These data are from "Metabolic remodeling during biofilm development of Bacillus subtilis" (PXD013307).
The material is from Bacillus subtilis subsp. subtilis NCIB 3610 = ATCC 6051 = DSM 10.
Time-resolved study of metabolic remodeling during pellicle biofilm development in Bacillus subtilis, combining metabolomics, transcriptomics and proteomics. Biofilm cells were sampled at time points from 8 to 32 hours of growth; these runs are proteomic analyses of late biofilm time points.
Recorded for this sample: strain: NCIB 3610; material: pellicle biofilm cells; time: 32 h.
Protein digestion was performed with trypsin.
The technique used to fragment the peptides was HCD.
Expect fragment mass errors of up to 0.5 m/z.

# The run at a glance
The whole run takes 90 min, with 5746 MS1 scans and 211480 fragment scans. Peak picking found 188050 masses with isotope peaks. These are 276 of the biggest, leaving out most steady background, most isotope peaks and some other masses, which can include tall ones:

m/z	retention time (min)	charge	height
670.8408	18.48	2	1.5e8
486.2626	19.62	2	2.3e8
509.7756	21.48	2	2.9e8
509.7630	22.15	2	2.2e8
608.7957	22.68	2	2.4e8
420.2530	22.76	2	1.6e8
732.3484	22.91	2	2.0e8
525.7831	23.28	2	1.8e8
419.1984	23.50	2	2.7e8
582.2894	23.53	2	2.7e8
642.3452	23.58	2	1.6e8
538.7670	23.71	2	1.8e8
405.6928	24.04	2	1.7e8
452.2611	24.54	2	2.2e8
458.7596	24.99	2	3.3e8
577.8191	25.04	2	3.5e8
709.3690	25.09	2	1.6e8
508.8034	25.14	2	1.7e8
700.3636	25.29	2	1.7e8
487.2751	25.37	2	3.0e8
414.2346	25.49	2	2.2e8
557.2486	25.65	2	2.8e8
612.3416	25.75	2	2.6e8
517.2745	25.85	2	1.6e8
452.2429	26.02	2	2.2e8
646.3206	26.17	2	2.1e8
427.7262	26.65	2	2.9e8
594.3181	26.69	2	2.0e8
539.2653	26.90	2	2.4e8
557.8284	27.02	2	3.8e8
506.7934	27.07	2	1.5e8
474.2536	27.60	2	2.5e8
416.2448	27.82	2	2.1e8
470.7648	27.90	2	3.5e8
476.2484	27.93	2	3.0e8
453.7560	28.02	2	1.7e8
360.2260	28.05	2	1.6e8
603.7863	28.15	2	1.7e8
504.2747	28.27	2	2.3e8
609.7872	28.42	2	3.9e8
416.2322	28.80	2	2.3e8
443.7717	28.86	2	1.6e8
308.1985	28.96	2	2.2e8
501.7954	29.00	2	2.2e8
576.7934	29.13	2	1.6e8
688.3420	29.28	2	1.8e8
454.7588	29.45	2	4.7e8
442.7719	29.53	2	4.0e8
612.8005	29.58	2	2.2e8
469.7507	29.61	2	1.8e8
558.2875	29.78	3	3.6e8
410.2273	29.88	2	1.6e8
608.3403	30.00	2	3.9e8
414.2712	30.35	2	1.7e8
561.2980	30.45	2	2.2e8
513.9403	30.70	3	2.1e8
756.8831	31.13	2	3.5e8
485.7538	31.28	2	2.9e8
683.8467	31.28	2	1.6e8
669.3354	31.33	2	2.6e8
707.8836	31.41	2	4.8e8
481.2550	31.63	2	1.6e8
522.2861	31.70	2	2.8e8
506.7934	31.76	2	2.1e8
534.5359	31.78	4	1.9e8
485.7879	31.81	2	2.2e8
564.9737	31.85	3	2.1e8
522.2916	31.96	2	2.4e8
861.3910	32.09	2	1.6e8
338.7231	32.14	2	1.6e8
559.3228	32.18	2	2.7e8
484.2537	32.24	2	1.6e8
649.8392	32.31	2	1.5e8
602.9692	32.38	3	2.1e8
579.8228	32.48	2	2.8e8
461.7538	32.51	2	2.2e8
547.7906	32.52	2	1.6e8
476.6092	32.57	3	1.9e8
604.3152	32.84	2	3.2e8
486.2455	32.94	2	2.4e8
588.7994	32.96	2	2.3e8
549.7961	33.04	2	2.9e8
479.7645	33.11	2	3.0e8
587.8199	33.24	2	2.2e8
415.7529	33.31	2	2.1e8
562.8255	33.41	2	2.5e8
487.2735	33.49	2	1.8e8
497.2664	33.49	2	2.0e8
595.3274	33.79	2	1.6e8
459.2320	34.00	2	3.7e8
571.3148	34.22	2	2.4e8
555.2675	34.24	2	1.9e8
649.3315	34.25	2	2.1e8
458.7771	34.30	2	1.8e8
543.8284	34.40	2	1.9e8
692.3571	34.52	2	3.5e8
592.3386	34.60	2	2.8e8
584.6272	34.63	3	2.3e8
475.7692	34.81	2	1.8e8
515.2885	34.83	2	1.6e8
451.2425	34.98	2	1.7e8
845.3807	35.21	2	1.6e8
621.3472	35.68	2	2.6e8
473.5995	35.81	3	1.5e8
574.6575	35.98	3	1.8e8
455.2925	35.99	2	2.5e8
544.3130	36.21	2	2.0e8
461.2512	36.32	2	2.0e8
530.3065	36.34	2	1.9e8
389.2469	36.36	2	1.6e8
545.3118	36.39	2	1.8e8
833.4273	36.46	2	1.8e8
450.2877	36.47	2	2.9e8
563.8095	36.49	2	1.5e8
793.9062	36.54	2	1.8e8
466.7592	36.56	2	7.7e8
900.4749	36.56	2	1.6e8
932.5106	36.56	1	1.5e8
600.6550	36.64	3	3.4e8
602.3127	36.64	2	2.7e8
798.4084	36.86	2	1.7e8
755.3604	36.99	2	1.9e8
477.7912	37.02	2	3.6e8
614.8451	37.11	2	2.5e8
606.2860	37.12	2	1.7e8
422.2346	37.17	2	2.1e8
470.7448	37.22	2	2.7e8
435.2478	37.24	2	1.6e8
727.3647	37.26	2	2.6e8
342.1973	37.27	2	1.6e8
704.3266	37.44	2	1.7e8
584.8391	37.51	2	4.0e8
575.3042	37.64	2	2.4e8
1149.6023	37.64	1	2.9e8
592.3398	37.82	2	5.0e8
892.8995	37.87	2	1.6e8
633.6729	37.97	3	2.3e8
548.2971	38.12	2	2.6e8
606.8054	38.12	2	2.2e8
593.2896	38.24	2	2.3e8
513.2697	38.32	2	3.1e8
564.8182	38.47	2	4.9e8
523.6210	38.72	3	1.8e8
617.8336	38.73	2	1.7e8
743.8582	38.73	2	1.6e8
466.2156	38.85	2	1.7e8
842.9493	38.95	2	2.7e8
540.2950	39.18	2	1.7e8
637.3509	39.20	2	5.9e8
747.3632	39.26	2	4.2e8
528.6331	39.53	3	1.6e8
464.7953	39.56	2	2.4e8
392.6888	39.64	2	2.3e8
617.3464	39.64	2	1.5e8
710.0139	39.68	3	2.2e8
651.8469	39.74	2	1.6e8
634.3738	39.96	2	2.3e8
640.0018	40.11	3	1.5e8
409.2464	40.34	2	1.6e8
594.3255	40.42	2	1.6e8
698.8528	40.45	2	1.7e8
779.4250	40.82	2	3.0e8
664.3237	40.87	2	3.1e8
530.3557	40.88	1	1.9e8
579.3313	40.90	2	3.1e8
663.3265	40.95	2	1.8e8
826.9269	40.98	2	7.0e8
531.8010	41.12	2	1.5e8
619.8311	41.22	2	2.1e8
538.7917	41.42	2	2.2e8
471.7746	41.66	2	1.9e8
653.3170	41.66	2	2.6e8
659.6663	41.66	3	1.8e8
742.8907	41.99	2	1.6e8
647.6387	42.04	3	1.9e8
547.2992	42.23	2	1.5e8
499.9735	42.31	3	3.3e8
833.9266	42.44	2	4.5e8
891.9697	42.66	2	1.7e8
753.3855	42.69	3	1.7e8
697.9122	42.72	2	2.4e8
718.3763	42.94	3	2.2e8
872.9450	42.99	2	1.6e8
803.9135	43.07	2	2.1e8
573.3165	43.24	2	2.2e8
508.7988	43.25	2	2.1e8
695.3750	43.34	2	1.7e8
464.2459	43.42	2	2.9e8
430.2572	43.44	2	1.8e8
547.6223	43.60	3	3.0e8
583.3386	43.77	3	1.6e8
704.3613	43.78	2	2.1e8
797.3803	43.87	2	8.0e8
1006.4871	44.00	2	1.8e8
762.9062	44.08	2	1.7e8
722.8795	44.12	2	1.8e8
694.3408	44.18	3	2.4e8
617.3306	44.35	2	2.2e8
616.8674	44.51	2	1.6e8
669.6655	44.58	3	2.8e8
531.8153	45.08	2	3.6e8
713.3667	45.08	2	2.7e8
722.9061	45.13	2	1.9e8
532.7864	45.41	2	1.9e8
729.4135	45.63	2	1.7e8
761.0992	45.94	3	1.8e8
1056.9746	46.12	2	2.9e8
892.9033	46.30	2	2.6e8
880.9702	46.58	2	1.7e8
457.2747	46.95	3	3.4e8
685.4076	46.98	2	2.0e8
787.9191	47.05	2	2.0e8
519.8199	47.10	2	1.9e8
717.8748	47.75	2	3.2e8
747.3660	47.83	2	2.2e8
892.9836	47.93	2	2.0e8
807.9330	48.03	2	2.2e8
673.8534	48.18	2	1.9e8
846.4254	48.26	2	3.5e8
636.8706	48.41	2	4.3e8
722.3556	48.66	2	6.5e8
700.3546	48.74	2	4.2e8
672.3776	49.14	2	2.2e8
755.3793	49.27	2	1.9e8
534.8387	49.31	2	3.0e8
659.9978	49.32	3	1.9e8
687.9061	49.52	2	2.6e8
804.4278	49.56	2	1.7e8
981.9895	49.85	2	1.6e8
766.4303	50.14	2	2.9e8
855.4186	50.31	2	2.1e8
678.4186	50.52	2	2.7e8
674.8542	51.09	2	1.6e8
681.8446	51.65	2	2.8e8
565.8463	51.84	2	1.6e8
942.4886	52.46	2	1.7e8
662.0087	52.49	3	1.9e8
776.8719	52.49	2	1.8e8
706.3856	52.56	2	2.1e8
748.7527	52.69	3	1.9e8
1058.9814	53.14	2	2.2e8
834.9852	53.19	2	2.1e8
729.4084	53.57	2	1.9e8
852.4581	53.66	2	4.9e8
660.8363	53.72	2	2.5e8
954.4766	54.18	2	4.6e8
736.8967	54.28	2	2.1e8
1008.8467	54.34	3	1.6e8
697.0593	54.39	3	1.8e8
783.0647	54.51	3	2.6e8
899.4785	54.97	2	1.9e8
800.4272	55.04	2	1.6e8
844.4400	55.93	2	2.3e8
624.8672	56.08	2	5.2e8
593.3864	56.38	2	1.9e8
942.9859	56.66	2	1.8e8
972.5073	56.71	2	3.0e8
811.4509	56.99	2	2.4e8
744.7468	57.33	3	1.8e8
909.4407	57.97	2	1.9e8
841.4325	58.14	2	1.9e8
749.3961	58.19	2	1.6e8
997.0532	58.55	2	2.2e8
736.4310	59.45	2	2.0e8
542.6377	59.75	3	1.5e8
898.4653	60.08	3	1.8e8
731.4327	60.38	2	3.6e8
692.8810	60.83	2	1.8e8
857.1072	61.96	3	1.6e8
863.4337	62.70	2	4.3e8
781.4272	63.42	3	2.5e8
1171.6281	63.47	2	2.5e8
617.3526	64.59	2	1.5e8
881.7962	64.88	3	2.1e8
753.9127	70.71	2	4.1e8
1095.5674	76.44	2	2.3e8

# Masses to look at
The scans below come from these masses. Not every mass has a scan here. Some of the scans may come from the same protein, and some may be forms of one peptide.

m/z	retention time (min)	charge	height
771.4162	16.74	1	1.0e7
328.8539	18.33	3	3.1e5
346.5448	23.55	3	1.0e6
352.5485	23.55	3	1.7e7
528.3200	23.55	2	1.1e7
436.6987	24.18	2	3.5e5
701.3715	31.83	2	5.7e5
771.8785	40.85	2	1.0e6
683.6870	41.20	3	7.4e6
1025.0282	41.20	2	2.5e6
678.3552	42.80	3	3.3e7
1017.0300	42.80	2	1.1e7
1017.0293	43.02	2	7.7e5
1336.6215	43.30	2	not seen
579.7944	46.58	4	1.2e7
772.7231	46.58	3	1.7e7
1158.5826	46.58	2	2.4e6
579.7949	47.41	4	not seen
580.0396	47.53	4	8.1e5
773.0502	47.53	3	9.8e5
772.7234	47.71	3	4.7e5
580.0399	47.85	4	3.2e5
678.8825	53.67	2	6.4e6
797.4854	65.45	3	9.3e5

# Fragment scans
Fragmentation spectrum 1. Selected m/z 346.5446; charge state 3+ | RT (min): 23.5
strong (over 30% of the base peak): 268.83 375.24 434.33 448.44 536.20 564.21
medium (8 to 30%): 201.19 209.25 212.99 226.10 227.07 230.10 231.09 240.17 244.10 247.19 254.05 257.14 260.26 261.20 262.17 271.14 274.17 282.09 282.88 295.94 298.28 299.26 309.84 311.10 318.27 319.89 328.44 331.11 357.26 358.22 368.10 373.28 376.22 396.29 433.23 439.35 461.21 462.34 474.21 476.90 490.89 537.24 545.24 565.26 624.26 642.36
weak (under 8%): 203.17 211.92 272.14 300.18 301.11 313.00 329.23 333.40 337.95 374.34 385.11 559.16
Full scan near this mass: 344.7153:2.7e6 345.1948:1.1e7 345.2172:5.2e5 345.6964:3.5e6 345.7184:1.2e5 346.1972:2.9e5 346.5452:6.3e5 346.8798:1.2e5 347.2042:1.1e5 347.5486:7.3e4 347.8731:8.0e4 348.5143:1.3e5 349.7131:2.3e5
Fragment matches: y(2) 274.17; y(3) 375.24; y(4) 474.21; y(5) 545.24; y(6) 642.36; y(8)(2+) 434.33; y(9)(2+) 490.89; b(3) 240.17; b(4) 396.29; b(5)(2+) 247.19; b(6) 564.21; b(6)(2+) 282.88; y(2)-NH3 257.14; y(3)-NH3 358.22; y(3)+i 376.22; b(6)+i 565.26
Likeliest peptide: GLS[-18.0106]RPAVTVR
Confidence: highly likely
From: Oligopeptide transport system permease protein OppB (oppB, P24138)

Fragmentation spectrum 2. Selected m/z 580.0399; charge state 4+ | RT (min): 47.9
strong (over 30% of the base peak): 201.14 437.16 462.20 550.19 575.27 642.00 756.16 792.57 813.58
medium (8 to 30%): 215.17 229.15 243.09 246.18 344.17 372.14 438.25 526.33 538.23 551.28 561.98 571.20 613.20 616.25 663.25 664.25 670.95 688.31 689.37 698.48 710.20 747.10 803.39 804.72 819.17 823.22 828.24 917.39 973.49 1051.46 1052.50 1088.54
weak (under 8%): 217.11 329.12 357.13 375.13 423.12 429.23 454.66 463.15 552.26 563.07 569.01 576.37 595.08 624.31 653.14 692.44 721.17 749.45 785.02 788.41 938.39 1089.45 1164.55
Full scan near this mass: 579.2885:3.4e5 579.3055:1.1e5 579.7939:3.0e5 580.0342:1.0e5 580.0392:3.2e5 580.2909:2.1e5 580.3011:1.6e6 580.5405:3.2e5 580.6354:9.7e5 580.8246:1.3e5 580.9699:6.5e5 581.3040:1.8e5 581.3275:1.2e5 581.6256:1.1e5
Fragment matches: y(3) 437.16; y(4) 550.19; y(5) 663.25; y(14)(2+) 804.72; y(16)(2+) 917.39; b(2) 201.14; b(3) 329.12; b(10)(2+) 571.20; b(12)(2+) 670.95; b(15)(2+) 792.57; b(10)-H2O(2+) 561.98; b(16)(2+) or a(8) 828.24; y(3)+i 438.25; y(4)+i 551.28
Likeliest peptide: SIQVGSHFHFAEAN[+0.9840]GALLFDR
Confidence: more likely than not
Competing matches: SIQ[+0.9840]VGSHFHFAEANGALLFDR (less likely)
The peaks do not settle the modification site.
From: Urease subunit beta (ureB, P71035)

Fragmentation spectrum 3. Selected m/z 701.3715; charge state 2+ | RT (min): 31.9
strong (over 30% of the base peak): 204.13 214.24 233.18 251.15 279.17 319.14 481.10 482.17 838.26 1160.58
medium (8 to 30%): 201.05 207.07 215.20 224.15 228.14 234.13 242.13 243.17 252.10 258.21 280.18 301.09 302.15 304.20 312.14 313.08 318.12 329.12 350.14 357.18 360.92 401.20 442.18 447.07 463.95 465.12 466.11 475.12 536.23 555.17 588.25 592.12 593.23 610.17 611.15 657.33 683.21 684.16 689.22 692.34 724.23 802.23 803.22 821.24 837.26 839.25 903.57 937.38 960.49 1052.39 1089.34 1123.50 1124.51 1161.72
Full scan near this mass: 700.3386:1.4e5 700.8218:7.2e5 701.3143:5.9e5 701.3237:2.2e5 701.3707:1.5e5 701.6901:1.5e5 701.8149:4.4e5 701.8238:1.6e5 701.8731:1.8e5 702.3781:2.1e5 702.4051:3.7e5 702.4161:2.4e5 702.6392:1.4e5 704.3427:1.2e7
Fragment matches: y(4) 475.12; y(5) 588.25; y(6) 689.22; y(7) 802.23; y(8) 903.57; y(9) 960.49; y(10) 1089.34; y(11) 1160.58; b(2) 242.13; b(4) 442.18; b(2)-H2O 224.15; b(5)-NH3 482.17; a(2) 214.24; b(5)-H2O or y(9)(2+) 481.10; p-H2O(2+) 692.34; y(11)+i 1161.72
Likeliest peptide: QIAEGTITINEGR
Confidence: almost certain
From: Urease subunit beta (ureB, P71035)

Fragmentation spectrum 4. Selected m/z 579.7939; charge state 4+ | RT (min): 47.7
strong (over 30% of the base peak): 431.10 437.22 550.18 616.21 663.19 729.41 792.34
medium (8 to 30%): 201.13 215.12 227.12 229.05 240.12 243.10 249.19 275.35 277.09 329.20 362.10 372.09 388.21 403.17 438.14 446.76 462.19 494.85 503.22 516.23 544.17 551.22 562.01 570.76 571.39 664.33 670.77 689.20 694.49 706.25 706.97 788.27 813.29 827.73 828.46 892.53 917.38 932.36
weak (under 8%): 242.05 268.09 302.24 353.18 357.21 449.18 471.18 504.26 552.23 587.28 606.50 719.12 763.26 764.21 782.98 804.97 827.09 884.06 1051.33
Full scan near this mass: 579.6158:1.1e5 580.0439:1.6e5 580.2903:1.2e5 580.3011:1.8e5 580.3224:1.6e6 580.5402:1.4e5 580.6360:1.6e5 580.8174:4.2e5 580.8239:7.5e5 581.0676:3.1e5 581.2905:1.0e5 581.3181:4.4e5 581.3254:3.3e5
Fragment matches: y(3) 437.22; y(4) 550.18; y(5) 663.19; b(2) 201.13; b(3) 329.20; b(10)(2+) 570.76; b(11)(2+) 606.50; b(12)(2+) 670.77; b(14)(2+) 763.26; b(15)(2+) 792.34; b(16)(2+) 827.73; b(17)(2+) 884.06; b(15)-H2O(2+) 782.98; a(6) or y(10)-H2O(2+) 544.17; b(13)(2+) or y(19)(3+) 706.25; y(3)+i 438.14; y(4)+i 551.22; y(5)+i 664.33
Likeliest peptide: SIQVGSHFHFAEANGALLFDR
Confidence: almost certain
From: Urease subunit beta (ureB, P71035)

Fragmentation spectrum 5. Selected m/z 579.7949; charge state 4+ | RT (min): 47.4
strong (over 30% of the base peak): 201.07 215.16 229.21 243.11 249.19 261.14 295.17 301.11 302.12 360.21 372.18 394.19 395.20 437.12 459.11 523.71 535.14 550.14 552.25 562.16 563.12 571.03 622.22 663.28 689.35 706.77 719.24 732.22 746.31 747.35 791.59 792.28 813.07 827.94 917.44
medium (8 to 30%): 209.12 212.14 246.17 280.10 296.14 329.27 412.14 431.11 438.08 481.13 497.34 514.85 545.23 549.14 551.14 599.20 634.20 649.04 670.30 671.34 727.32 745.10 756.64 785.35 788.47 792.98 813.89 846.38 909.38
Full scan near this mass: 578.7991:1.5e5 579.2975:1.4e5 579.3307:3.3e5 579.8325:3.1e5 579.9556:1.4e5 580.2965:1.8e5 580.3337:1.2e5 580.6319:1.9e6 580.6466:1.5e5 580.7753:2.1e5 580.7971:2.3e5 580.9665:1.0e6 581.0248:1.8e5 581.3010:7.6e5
Same precursor as scan 4 and at about the same time. Shared peaks include scan 4's b(2), b(3), b(10)(2+), b(15)(2+), y(3), y(4) and y(5).
Fragment matches: y(3) 437.12; y(4) 550.14; y(5) 663.28; b(2) 201.07; b(3) 329.27; b(9)(2+) 497.34; b(10)(2+) 571.03; b(13)(2+) 706.77; b(15)(2+) 792.28; a(3) 301.11; y(3)+i 438.08; y(4)+i 551.14
Likeliest peptide: SIQVGSHFHFAEANGALLFDR
Confidence: highly likely
From: Urease subunit beta (ureB, P71035)

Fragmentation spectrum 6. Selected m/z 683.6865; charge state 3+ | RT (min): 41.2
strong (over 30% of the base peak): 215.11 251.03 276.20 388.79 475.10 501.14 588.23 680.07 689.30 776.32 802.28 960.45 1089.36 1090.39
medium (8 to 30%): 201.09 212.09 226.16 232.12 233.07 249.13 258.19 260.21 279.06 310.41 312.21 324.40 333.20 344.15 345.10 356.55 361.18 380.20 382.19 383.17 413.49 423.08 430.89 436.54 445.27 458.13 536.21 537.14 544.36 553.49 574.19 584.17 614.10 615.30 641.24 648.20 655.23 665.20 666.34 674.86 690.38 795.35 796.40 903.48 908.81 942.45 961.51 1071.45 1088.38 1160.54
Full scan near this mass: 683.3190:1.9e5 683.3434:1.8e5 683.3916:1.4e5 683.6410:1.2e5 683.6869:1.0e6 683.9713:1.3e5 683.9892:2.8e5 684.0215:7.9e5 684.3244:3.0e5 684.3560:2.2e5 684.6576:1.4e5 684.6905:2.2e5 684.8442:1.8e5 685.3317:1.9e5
Against scan 3, this peptide measures about 647.31 Da heavier. The peaks in common include scan 3's y(4), y(5), y(6), y(7), y(8) and y(11).
Fragment matches: y(2) 232.12; y(3) 361.18; y(4) 475.10; y(5) 588.23; y(6) 689.30; y(7) 802.28; y(8) 903.48; y(11) 1160.54; b(2) 276.20; b(5) 501.14; b(5)(2+) 251.03; b(6) 648.20; b(7) 776.32; b(7)(2+) 388.79; b(8)(2+) 445.27; b(11)(2+) 574.19; y(4)-NH3 458.13; b(12)-H2O(2+) 615.30; b(10)-H2O(2+) or y(10)-H2O(2+) 536.21; y(9) or b(9) 960.45; b(10)-H2O or y(10)-H2O 1071.45; y(10) or b(10) 1089.36; y(6)+i 690.38
Likeliest peptide: M[+15.9949]KPGAFQIAEGTITINEGR
Confidence: almost certain
From: Urease subunit beta (ureB, P71035)

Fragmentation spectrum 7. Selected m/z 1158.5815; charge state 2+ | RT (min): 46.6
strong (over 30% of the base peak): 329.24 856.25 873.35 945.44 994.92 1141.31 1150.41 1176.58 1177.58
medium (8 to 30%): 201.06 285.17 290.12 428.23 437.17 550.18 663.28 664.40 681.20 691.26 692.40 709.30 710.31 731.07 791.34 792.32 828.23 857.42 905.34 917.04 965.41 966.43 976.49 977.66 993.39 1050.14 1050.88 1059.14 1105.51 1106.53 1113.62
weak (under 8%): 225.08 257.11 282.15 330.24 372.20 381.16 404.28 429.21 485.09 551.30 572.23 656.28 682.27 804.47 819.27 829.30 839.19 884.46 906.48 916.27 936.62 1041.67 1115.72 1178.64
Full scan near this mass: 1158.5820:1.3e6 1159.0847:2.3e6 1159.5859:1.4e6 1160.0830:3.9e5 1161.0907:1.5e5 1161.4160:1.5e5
Same neutral mass as scan 4, at another charge. The peaks in common include that scan's b(2), b(3), y(3), y(4) and y(5).
Fragment matches: y(2) 290.12; y(3) 437.17; y(4) 550.18; y(5) 663.28; y(7) 791.34; y(8) 905.34; y(9) 976.49; y(10) 1105.51; y(11) 1176.58; y(13)(2+) 731.07; y(14)(2+) 804.47; y(15)(2+) 873.35; y(17)(2+) 945.44; y(18)(2+) 994.92; b(2) 201.06; b(3) 329.24; b(4) 428.23; b(5) 485.09; b(6) 572.23; b(7) 709.30; b(8) 856.25; b(9) 993.39; b(7)-H2O 691.26; a(9) 965.41; p-NH3(2+) 1150.41; y(5)+i 664.40; b(7)+i 710.31
Likeliest peptide: SIQVGSHFHFAEANGALLFDR
Confidence: almost certain
From: Urease subunit beta (ureB, P71035)

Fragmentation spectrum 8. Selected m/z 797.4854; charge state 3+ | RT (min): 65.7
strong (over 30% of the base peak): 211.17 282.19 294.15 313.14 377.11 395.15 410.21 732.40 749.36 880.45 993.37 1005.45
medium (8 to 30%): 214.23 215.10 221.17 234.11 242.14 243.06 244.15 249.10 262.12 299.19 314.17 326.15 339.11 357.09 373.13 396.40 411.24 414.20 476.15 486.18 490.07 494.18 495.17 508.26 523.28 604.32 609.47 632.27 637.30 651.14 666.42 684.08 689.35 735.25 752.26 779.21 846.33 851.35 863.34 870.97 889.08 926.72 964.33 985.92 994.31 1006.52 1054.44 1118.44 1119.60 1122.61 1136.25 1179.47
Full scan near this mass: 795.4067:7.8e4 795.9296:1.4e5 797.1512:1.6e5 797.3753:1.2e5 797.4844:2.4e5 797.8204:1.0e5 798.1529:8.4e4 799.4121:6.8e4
Fragment matches: y(2) 244.15; y(8)(2+) 410.21; y(13)(2+) 666.42; b(2) 242.14; b(4) 476.15; b(21)(2+) 1122.61; b(12)-H2O(2+) 684.08; a(2) 214.23
Likeliest peptide: IKFSIIPFLIVLGMLVGPHAPK
Confidence: highly likely
From: K(+)/H(+) antiporter subunit KhtU (khtU, O07536)

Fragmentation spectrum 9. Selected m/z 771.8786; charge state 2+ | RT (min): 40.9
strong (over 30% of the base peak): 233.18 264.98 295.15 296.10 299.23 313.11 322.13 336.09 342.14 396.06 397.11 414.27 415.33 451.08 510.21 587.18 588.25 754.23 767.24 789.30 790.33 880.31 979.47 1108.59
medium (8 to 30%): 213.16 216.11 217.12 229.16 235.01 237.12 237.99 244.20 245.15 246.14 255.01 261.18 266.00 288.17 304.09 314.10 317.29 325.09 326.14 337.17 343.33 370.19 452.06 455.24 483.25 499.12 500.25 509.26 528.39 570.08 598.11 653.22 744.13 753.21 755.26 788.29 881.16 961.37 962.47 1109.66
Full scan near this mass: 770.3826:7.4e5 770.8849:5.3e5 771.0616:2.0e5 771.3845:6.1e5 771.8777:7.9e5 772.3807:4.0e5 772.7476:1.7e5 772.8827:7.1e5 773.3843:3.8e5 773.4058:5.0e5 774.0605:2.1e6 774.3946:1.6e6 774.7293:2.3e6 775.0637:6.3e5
Fragment matches: y(2) 288.17; y(3) 451.08; y(5) 653.22; y(6) 767.24; y(7) 880.31; y(8) 979.47; y(9) 1108.59; b(3) 322.13; y(8)-H2O 961.37; b(3)-H2O 304.09; y(7)+i 881.16; y(9)+i 1109.66
Likeliest peptide: SSM[+15.9949]IEVLNSDYIR
Confidence: highly likely
From: Oligopeptide transport system permease protein OppB (oppB, P24138)

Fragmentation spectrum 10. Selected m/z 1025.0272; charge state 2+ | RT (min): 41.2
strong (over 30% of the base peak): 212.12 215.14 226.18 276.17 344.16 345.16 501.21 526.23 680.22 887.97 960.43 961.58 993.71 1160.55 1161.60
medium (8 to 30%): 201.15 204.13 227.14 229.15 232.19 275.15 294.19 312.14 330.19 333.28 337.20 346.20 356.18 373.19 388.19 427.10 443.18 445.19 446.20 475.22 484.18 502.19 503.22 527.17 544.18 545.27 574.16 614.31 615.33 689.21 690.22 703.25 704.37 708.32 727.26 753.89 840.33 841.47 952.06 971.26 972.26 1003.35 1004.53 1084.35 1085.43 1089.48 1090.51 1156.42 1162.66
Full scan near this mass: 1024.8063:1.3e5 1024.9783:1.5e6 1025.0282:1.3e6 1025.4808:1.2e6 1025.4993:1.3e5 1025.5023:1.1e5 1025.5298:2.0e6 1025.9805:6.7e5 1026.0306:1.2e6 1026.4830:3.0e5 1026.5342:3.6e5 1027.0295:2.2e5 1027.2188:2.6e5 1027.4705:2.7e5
The same neutral mass as scan 6, in a different charge state and at about the same time. The peaks in common include that scan's b(2), b(5), y(2), y(4), y(6) and y(11).
Fragment matches: y(2) 232.19; y(4) 475.22; y(6) 689.21; y(9) 960.43; y(11) 1160.55; b(2) 276.17; b(3) 373.19; b(5) 501.21; y(3)-NH3 344.16; b(3)-NH3 356.18; b(5)-NH3 484.18; y(10) or b(10) 1089.48
Likeliest peptide: M[+15.9949]KPGAFQIAEGTITINEGR
Confidence: almost certain
From: Urease subunit beta (ureB, P71035)

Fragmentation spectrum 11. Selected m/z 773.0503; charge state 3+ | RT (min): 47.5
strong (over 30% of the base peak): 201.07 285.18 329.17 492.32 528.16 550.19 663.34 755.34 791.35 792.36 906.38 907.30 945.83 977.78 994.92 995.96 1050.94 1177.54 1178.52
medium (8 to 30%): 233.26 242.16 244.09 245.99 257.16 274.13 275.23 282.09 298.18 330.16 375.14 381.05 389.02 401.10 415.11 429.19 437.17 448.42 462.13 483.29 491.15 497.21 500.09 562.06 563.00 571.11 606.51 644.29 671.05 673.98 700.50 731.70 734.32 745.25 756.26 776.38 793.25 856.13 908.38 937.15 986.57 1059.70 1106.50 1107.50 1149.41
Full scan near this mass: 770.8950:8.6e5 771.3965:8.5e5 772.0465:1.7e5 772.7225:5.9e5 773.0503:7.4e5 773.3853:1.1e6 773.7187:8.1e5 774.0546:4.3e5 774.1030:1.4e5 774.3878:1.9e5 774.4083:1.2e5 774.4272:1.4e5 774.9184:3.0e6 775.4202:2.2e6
Compared with scan 5, this peptide measures about 0.98 Da heavier. Shared peaks include that scan's b(2), b(3), b(9)(2+), y(3), y(4) and y(5).
Fragment matches: y(3) 437.17; y(4) 550.19; y(5) 663.34; y(6) 734.32; y(7) 791.35; y(8) 906.38; y(10) 1106.50; y(11) 1177.54; y(17)(2+) 945.83; y(18)(2+) 994.92; b(2) 201.07; b(3) 329.17; b(9)(2+) 497.21; b(11)(2+) 606.51; b(12)(2+) 671.05; y(8)+i 907.30; y(10)+i 1107.50; y(11)+i 1178.52
Likeliest peptide: SIQVGSHFHFAEAN[+0.9840]GALLFDR
Confidence: almost certain
From: Urease subunit beta (ureB, P71035)

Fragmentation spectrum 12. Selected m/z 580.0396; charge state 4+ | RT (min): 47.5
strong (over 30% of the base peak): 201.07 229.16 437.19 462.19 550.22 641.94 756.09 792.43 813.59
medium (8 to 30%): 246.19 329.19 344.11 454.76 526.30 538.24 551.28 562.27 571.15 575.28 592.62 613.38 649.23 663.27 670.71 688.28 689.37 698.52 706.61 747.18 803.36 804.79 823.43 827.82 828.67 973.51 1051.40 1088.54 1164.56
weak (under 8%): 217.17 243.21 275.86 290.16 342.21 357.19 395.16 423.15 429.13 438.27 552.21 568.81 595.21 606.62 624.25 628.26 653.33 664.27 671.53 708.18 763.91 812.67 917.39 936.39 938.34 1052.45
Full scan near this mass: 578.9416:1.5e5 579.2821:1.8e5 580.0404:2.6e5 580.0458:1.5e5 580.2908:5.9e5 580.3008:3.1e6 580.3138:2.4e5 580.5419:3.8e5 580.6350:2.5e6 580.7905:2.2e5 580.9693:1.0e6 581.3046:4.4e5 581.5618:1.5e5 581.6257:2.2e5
Same neutral mass as scan 11, in a different charge state and at about the same time. Shared peaks include scan 11's b(2), b(3), b(12)(2+), y(3), y(4) and y(5).
Fragment matches: y(2) 290.16; y(3) 437.19; y(4) 550.22; y(4)(2+) 275.86; y(5) 663.27; y(14)(2+) 804.79; b(2) 201.07; b(3) 329.19; b(10)(2+) 571.15; b(12)(2+) 670.71; b(14)(2+) 763.91; b(15)(2+) 792.43; b(16)(2+) 827.82; y(17)-H2O(2+) 936.39; b(13)(2+) or y(19)(3+) 706.61; y(3)+i 438.27; y(4)+i 551.28; y(5)+i 664.27
Likeliest peptide: SIQVGSHFHFAEAN[+0.9840]GALLFDR
Confidence: about even
From: Urease subunit beta (ureB, P71035), if the peptide is right

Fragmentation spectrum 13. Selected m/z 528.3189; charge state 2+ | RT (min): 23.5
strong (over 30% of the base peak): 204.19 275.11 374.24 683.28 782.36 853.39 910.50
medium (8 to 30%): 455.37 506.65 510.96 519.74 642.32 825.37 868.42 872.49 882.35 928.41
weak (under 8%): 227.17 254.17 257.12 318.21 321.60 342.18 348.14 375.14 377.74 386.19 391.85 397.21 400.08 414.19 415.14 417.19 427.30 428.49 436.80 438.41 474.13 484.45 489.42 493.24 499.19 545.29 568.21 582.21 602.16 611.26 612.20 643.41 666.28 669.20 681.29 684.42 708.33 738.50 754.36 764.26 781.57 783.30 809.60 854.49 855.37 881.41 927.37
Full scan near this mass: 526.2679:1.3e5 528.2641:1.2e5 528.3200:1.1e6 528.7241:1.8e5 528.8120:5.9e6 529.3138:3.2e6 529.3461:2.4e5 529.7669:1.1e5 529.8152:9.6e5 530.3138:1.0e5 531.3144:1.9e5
Against scan 1, the neutral mass is about 18.01 Da heavier. Shared peaks include that scan's y(4), y(5) and y(6). Moved by the same mass: that scan's b(4) to 414.19, b(6) to 582.21.
Fragment matches: y(4) 474.13; y(5) 545.29; y(6) 642.32; b(4) 414.19; b(5) 510.96; b(6) 582.21; b(7) 681.29; b(8) 782.36; b(9) 881.41; y(2)-NH3 257.12; y(8)-NH3 868.42; b(4)-NH3 397.21; b(5)-H2O 493.24; a(4) 386.19; y(6)+i 643.41; b(8)+i 783.30
Likeliest peptide: GLSRPAVTVR
Confidence: almost certain
From: Oligopeptide transport system permease protein OppB (oppB, P24138)

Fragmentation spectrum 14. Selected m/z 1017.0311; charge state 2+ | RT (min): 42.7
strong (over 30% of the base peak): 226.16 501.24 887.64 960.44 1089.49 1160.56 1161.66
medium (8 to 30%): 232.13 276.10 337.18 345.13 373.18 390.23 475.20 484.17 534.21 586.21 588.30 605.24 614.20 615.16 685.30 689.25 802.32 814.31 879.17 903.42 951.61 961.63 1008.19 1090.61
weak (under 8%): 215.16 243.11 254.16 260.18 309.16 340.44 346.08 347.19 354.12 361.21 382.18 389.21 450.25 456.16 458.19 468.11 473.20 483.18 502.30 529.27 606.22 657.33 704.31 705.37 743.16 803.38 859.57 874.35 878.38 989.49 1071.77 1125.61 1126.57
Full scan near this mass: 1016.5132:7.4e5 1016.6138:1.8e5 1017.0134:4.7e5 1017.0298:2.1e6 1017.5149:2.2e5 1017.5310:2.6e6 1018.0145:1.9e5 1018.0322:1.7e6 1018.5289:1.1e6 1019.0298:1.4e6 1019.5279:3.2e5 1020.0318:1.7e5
Relative to scan 6, this peptide measures about 15.99 Da lighter. The peaks in common include scan 6's y(3), y(4), y(5), y(6), y(7), y(8) and y(11). Shifted by that mass: that scan's b(2) to 260.18.
Fragment matches: y(3) 361.21; y(4) 475.20; y(5) 588.30; y(6) 689.25; y(7) 802.32; y(8) 903.42; y(9) 960.44; y(10) 1089.49; y(11) 1160.56; y(17)(2+) 887.64; y(18)(2+) 951.61; b(2) 260.18; y(2)-NH3 215.16; y(4)-NH3 458.19; b(2)-NH3 243.11; b(5)-NH3 468.11; b(6)-H2O 614.20; y(2) or a(2) 232.13; p-H2O(2+) 1008.19; y(7)+i 803.38; y(9)+i 961.63; y(10)+i 1090.61; y(11)+i 1161.66
Likeliest peptide: MKPGAFQIAEGTITINEGR
Confidence: almost certain
From: Urease subunit beta (ureB, P71035)

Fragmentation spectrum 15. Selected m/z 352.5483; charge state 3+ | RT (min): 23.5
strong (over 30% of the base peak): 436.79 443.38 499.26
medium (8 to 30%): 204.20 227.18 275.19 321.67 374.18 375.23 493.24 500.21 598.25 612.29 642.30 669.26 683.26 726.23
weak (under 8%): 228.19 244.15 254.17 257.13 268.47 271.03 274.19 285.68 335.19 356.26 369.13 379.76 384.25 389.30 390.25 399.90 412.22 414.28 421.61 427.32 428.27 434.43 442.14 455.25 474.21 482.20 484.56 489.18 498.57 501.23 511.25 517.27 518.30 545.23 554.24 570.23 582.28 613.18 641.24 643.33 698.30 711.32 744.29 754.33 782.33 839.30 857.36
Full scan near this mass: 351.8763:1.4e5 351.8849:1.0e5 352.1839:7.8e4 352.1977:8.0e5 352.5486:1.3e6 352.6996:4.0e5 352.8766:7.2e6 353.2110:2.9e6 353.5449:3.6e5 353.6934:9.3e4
Same neutral mass as scan 13, in a different charge state and at about the same time. The peaks in common include scan 13's b(4), b(5), b(6), b(8), y(4), y(5) and y(6).
Fragment matches: y(2) 274.19; y(3) 375.23; y(4) 474.21; y(5) 545.23; y(6) 642.30; y(6)(2+) 321.67; y(8)(2+) 443.38; b(4) 414.28; b(5) 511.25; b(6) 582.28; b(8) 782.33; b(5)-H2O 493.24; y(6)+i 643.33
Likeliest peptide: GLSRPAVTVR
Confidence: almost certain
From: Oligopeptide transport system permease protein OppB (oppB, P24138)

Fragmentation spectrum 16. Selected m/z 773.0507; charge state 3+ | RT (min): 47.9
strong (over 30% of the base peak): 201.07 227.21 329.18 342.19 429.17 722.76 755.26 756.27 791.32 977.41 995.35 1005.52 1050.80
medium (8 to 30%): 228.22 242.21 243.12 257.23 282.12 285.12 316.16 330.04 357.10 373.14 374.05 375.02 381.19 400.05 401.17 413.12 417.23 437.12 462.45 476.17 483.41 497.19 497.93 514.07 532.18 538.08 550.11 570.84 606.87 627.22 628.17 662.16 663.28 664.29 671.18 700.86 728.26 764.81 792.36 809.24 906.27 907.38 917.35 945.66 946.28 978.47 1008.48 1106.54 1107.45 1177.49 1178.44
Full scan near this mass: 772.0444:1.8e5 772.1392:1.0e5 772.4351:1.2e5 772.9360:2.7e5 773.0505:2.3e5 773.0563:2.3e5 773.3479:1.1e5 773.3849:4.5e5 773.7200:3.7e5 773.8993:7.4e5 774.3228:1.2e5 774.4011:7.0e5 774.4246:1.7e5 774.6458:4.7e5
The same precursor as scan 11 and at about the same time. Shared peaks include that scan's y(3), y(4), y(5), y(7), y(8), y(11), y(17)(2+) and y(18)(2+).
Fragment matches: y(3) 437.12; y(4) 550.11; y(5) 663.28; y(7) 791.32; y(8) 906.27; y(9) 977.41; y(11) 1177.49; y(16)(2+) 917.35; y(17)(2+) 945.66; y(18)(2+) 995.35; b(2) 201.07; b(3) 329.18; b(8)(2+) 429.17; b(9)(2+) 497.19; b(10)(2+) 570.84; y(4)-H2O 532.18; b(19)-H2O(2+) 1005.52; b(14)-H2O(2+) or b(14)-NH3(2+) 755.26; y(10) or y(20)-H2O(2+) 1106.54; y(8)+i 907.38; y(9)+i 978.47
Likeliest peptide: SIQVGSHFHFAEAN[+0.9840]GALLFDR
Confidence: almost certain
From: Urease subunit beta (ureB, P71035)

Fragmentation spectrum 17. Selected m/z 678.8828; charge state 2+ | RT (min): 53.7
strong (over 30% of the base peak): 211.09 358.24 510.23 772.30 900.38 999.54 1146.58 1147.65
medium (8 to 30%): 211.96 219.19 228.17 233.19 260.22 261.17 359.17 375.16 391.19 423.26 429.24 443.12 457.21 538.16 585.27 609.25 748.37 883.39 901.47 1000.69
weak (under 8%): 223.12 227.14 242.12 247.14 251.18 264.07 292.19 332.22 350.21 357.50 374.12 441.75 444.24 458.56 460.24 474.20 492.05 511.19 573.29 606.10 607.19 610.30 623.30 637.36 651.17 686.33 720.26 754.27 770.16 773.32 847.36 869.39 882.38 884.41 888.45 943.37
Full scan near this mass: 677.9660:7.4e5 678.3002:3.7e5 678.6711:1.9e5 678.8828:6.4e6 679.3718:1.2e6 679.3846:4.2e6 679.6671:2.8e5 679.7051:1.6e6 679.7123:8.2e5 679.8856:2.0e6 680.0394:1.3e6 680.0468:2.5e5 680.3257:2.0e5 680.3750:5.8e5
Fragment matches: y(2) 260.22; y(3) 423.26; y(4) 510.23; y(5) 609.25; y(6) 772.30; y(7) 900.38; y(8) 999.54; y(9) 1146.58; b(2) 211.09; b(3) 358.24; b(4) 457.21; b(5) 585.27; b(6) 748.37; b(7) 847.36; y(2)-H2O 242.12; y(6)-H2O 754.27; y(7)-H2O 882.38; y(7)-NH3 883.39; a(4) 429.24; b(3)+i 359.17; y(4)+i 511.19; y(5)+i 610.30; y(6)+i 773.32; y(7)-NH3+i 884.41; y(7)+i 901.47; y(8)+i 1000.69; y(9)+i 1147.65
Likeliest peptide: PLFVQYVSYLK
Confidence: almost certain
From: Oligopeptide transport system permease protein OppB (oppB, P24138)

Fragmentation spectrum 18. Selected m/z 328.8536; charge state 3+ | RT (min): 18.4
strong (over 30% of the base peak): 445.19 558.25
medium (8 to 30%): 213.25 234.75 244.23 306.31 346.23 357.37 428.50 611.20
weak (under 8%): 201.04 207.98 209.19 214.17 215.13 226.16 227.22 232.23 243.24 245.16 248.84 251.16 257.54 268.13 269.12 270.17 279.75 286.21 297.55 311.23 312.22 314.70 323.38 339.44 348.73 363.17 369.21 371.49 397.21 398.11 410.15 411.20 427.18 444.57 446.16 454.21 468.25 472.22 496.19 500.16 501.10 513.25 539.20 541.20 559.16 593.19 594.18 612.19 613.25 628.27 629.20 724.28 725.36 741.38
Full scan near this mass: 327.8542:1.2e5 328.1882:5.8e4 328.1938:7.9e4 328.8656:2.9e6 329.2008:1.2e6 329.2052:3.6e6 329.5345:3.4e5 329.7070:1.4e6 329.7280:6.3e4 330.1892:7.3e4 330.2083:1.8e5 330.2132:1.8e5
Fragment matches: no assignments
Likeliest peptide: no confident match

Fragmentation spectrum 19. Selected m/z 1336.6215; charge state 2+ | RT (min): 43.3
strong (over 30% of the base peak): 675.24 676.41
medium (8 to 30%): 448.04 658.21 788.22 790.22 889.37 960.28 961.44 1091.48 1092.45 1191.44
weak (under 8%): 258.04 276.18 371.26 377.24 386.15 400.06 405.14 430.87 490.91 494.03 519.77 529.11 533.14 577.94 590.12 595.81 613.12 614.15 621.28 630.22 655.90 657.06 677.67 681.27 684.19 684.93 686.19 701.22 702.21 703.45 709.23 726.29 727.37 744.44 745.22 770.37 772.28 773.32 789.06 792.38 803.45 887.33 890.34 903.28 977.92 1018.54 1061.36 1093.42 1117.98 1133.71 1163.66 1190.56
Fragment matches: no assignments
Likeliest peptide: none found

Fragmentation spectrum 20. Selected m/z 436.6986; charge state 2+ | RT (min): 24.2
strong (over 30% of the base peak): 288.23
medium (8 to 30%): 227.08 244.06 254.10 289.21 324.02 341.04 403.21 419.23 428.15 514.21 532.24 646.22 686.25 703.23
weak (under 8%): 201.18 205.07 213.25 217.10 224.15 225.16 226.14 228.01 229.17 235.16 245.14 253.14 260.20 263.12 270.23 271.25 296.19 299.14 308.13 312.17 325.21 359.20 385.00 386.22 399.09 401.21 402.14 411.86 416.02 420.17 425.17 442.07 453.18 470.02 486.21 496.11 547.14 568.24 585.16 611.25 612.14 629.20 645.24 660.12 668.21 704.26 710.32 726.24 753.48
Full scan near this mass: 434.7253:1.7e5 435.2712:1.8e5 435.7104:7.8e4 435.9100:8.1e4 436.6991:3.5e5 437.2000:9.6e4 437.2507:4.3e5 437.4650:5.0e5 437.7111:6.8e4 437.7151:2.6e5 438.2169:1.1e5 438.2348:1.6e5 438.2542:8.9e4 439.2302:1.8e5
Fragment matches: no assignments
Likeliest peptide: no confident match

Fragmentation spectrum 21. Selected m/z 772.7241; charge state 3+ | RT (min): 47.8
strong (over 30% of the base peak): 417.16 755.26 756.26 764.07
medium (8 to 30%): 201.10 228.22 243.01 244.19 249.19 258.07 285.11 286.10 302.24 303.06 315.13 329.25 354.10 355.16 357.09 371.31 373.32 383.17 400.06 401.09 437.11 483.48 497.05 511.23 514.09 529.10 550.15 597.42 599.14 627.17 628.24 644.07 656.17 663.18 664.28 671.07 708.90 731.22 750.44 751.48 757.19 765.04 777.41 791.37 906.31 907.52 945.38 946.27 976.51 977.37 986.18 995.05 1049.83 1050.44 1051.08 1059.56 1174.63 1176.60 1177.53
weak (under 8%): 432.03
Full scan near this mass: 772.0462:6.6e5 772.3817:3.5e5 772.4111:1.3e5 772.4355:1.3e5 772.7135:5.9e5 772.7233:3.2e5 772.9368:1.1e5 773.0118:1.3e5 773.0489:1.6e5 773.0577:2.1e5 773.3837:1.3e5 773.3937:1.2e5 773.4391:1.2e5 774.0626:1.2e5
Same neutral mass as scan 5, in a different charge state and at about the same time. Shared peaks include scan 5's b(2), b(3), y(3), y(4) and y(5).
Fragment matches: y(3) 437.11; y(4) 550.15; y(5) 663.18; y(7) 791.37; y(9) 976.51; y(11) 1176.60; y(17)(2+) 945.38; b(2) 201.10; b(3) 329.25; b(12)(2+) 671.07; b(11)-H2O(2+) 597.42; y(5)+i 664.28
Likeliest peptide: SIQVGSHFHFAEANGALLFDR
Confidence: almost certain
From: Urease subunit beta (ureB, P71035)

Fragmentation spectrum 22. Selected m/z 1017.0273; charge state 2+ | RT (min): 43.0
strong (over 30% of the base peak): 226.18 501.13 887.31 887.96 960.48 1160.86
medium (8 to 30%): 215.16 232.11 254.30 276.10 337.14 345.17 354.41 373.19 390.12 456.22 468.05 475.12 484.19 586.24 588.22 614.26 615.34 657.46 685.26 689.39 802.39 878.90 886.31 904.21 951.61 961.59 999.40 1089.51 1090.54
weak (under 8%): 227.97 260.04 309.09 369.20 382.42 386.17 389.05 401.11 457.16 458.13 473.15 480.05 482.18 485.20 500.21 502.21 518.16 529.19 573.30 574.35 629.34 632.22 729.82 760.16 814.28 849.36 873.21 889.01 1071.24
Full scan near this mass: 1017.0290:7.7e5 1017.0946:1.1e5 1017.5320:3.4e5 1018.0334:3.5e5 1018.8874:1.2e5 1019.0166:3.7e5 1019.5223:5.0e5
Same precursor as scan 14 and at about the same time. Recurring here: scan 14's y(5), y(6), y(7), y(9), y(10), y(11), y(17)(2+) and y(18)(2+).
Fragment matches: y(4) 475.12; y(5) 588.22; y(6) 689.39; y(7) 802.39; y(9) 960.48; y(10) 1089.51; y(11) 1160.86; y(17)(2+) 887.31; y(18)(2+) 951.61; b(2) 260.04; b(6) 632.22; b(7) 760.16; y(2)-NH3 215.16; y(4)-NH3 458.13; b(5)-NH3 468.05; b(6)-H2O 614.26; a(4) 386.17; y(2) or a(2) 232.11; y(9)+i 961.59; y(10)+i 1090.54
Likeliest peptide: MKPGAFQIAEGTITINEGR
Confidence: almost certain
From: Urease subunit beta (ureB, P71035)

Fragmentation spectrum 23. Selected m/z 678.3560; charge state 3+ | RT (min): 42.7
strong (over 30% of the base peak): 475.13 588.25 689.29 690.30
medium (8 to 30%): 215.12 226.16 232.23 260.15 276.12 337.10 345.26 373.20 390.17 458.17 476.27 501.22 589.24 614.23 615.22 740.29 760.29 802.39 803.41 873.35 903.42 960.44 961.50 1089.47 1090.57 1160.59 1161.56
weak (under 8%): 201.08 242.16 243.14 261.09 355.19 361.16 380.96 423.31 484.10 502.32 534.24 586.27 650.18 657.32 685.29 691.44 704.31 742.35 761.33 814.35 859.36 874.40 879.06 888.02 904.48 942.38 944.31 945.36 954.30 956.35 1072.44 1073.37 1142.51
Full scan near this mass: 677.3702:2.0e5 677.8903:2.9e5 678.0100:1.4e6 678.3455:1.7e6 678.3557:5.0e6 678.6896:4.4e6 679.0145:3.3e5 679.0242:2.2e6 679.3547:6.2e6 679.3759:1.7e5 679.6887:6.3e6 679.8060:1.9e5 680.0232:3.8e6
Same neutral mass as scan 14, at another charge and at about the same time. Shared peaks include that scan's y(4), y(5), y(6), y(7), y(8), y(9), y(10) and y(11).
Fragment matches: y(3) 361.16; y(4) 475.13; y(5) 588.25; y(6) 689.29; y(6)(2+) 345.26; y(7) 802.39; y(8) 903.42; y(9) 960.44; y(10) 1089.47; y(11) 1160.59; b(2) 260.15; b(7) 760.29; b(8) 873.35; b(9) 944.31; y(2)-NH3 215.12; y(4)-NH3 458.17; y(10)-NH3 1072.44; y(11)-H2O 1142.51; b(2)-H2O 242.16; b(6)-H2O 614.23; b(7)-H2O 742.35; y(2) or a(2) 232.23; y(4)+i 476.27; y(5)+i 589.24; y(6)+i 690.30; b(7)+i 761.33; y(7)+i 803.41; y(8)+i 904.48; y(9)+i 961.50; y(10)+i 1090.57
Likeliest peptide: MKPGAFQIAEGTITINEGR
Confidence: almost certain
From: Urease subunit beta (ureB, P71035)

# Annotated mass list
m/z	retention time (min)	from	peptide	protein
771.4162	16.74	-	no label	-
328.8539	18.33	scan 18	no label	-
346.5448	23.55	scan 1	GLS[-18.0106]RPAVTVR	oppB
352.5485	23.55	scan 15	GLSRPAVTVR	oppB
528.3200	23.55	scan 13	GLSRPAVTVR	oppB
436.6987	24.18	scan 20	no label	-
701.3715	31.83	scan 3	QIAEGTITINEGR	ureB
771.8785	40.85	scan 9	SSM[+15.9949]IEVLNSDYIR	oppB
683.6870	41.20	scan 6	M[+15.9949]KPGAFQIAEGTITINEGR	ureB
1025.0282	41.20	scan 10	M[+15.9949]KPGAFQIAEGTITINEGR	ureB
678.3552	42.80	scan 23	MKPGAFQIAEGTITINEGR	ureB
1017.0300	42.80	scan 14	MKPGAFQIAEGTITINEGR	ureB
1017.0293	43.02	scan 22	MKPGAFQIAEGTITINEGR	ureB
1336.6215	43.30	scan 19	no label	-
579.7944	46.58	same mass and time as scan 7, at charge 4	SIQVGSHFHFAEANGALLFDR	ureB
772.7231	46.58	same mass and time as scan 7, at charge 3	SIQVGSHFHFAEANGALLFDR	ureB
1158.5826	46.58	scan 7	SIQVGSHFHFAEANGALLFDR	ureB
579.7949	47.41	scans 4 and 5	SIQVGSHFHFAEANGALLFDR	ureB
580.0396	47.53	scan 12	SIQVGSHFHFAEAN[+0.9840]GALLFDR (uncertain)	ureB, if the peptide is right
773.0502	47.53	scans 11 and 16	SIQVGSHFHFAEAN[+0.9840]GALLFDR	ureB
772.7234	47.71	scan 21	SIQVGSHFHFAEANGALLFDR	ureB
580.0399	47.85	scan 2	SIQVGSHFHFAEAN[+0.9840]GALLFDR (site uncertain)	ureB
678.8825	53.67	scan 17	PLFVQYVSYLK	oppB
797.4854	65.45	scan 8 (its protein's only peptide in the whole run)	IKFSIIPFLIVLGMLVGPHAPK	khtU (rests on one peptide)

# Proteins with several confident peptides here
- Scans 1, 9, 13, 15 and 17: 3 peptides of Oligopeptide transport system permease protein OppB (oppB, P24138). These scans cover residues 58-68, 193-205 and 211-220 of its 311 residues.
- Scans 2, 3, 4, 5, 6, 7, 10, 11, 14, 16, 21, 22 and 23: 3 peptides of Urease subunit beta (ureB, P71035). These scans cover residues 1-19 and 33-53 of its 124 residues. Scan 12 may belong here too.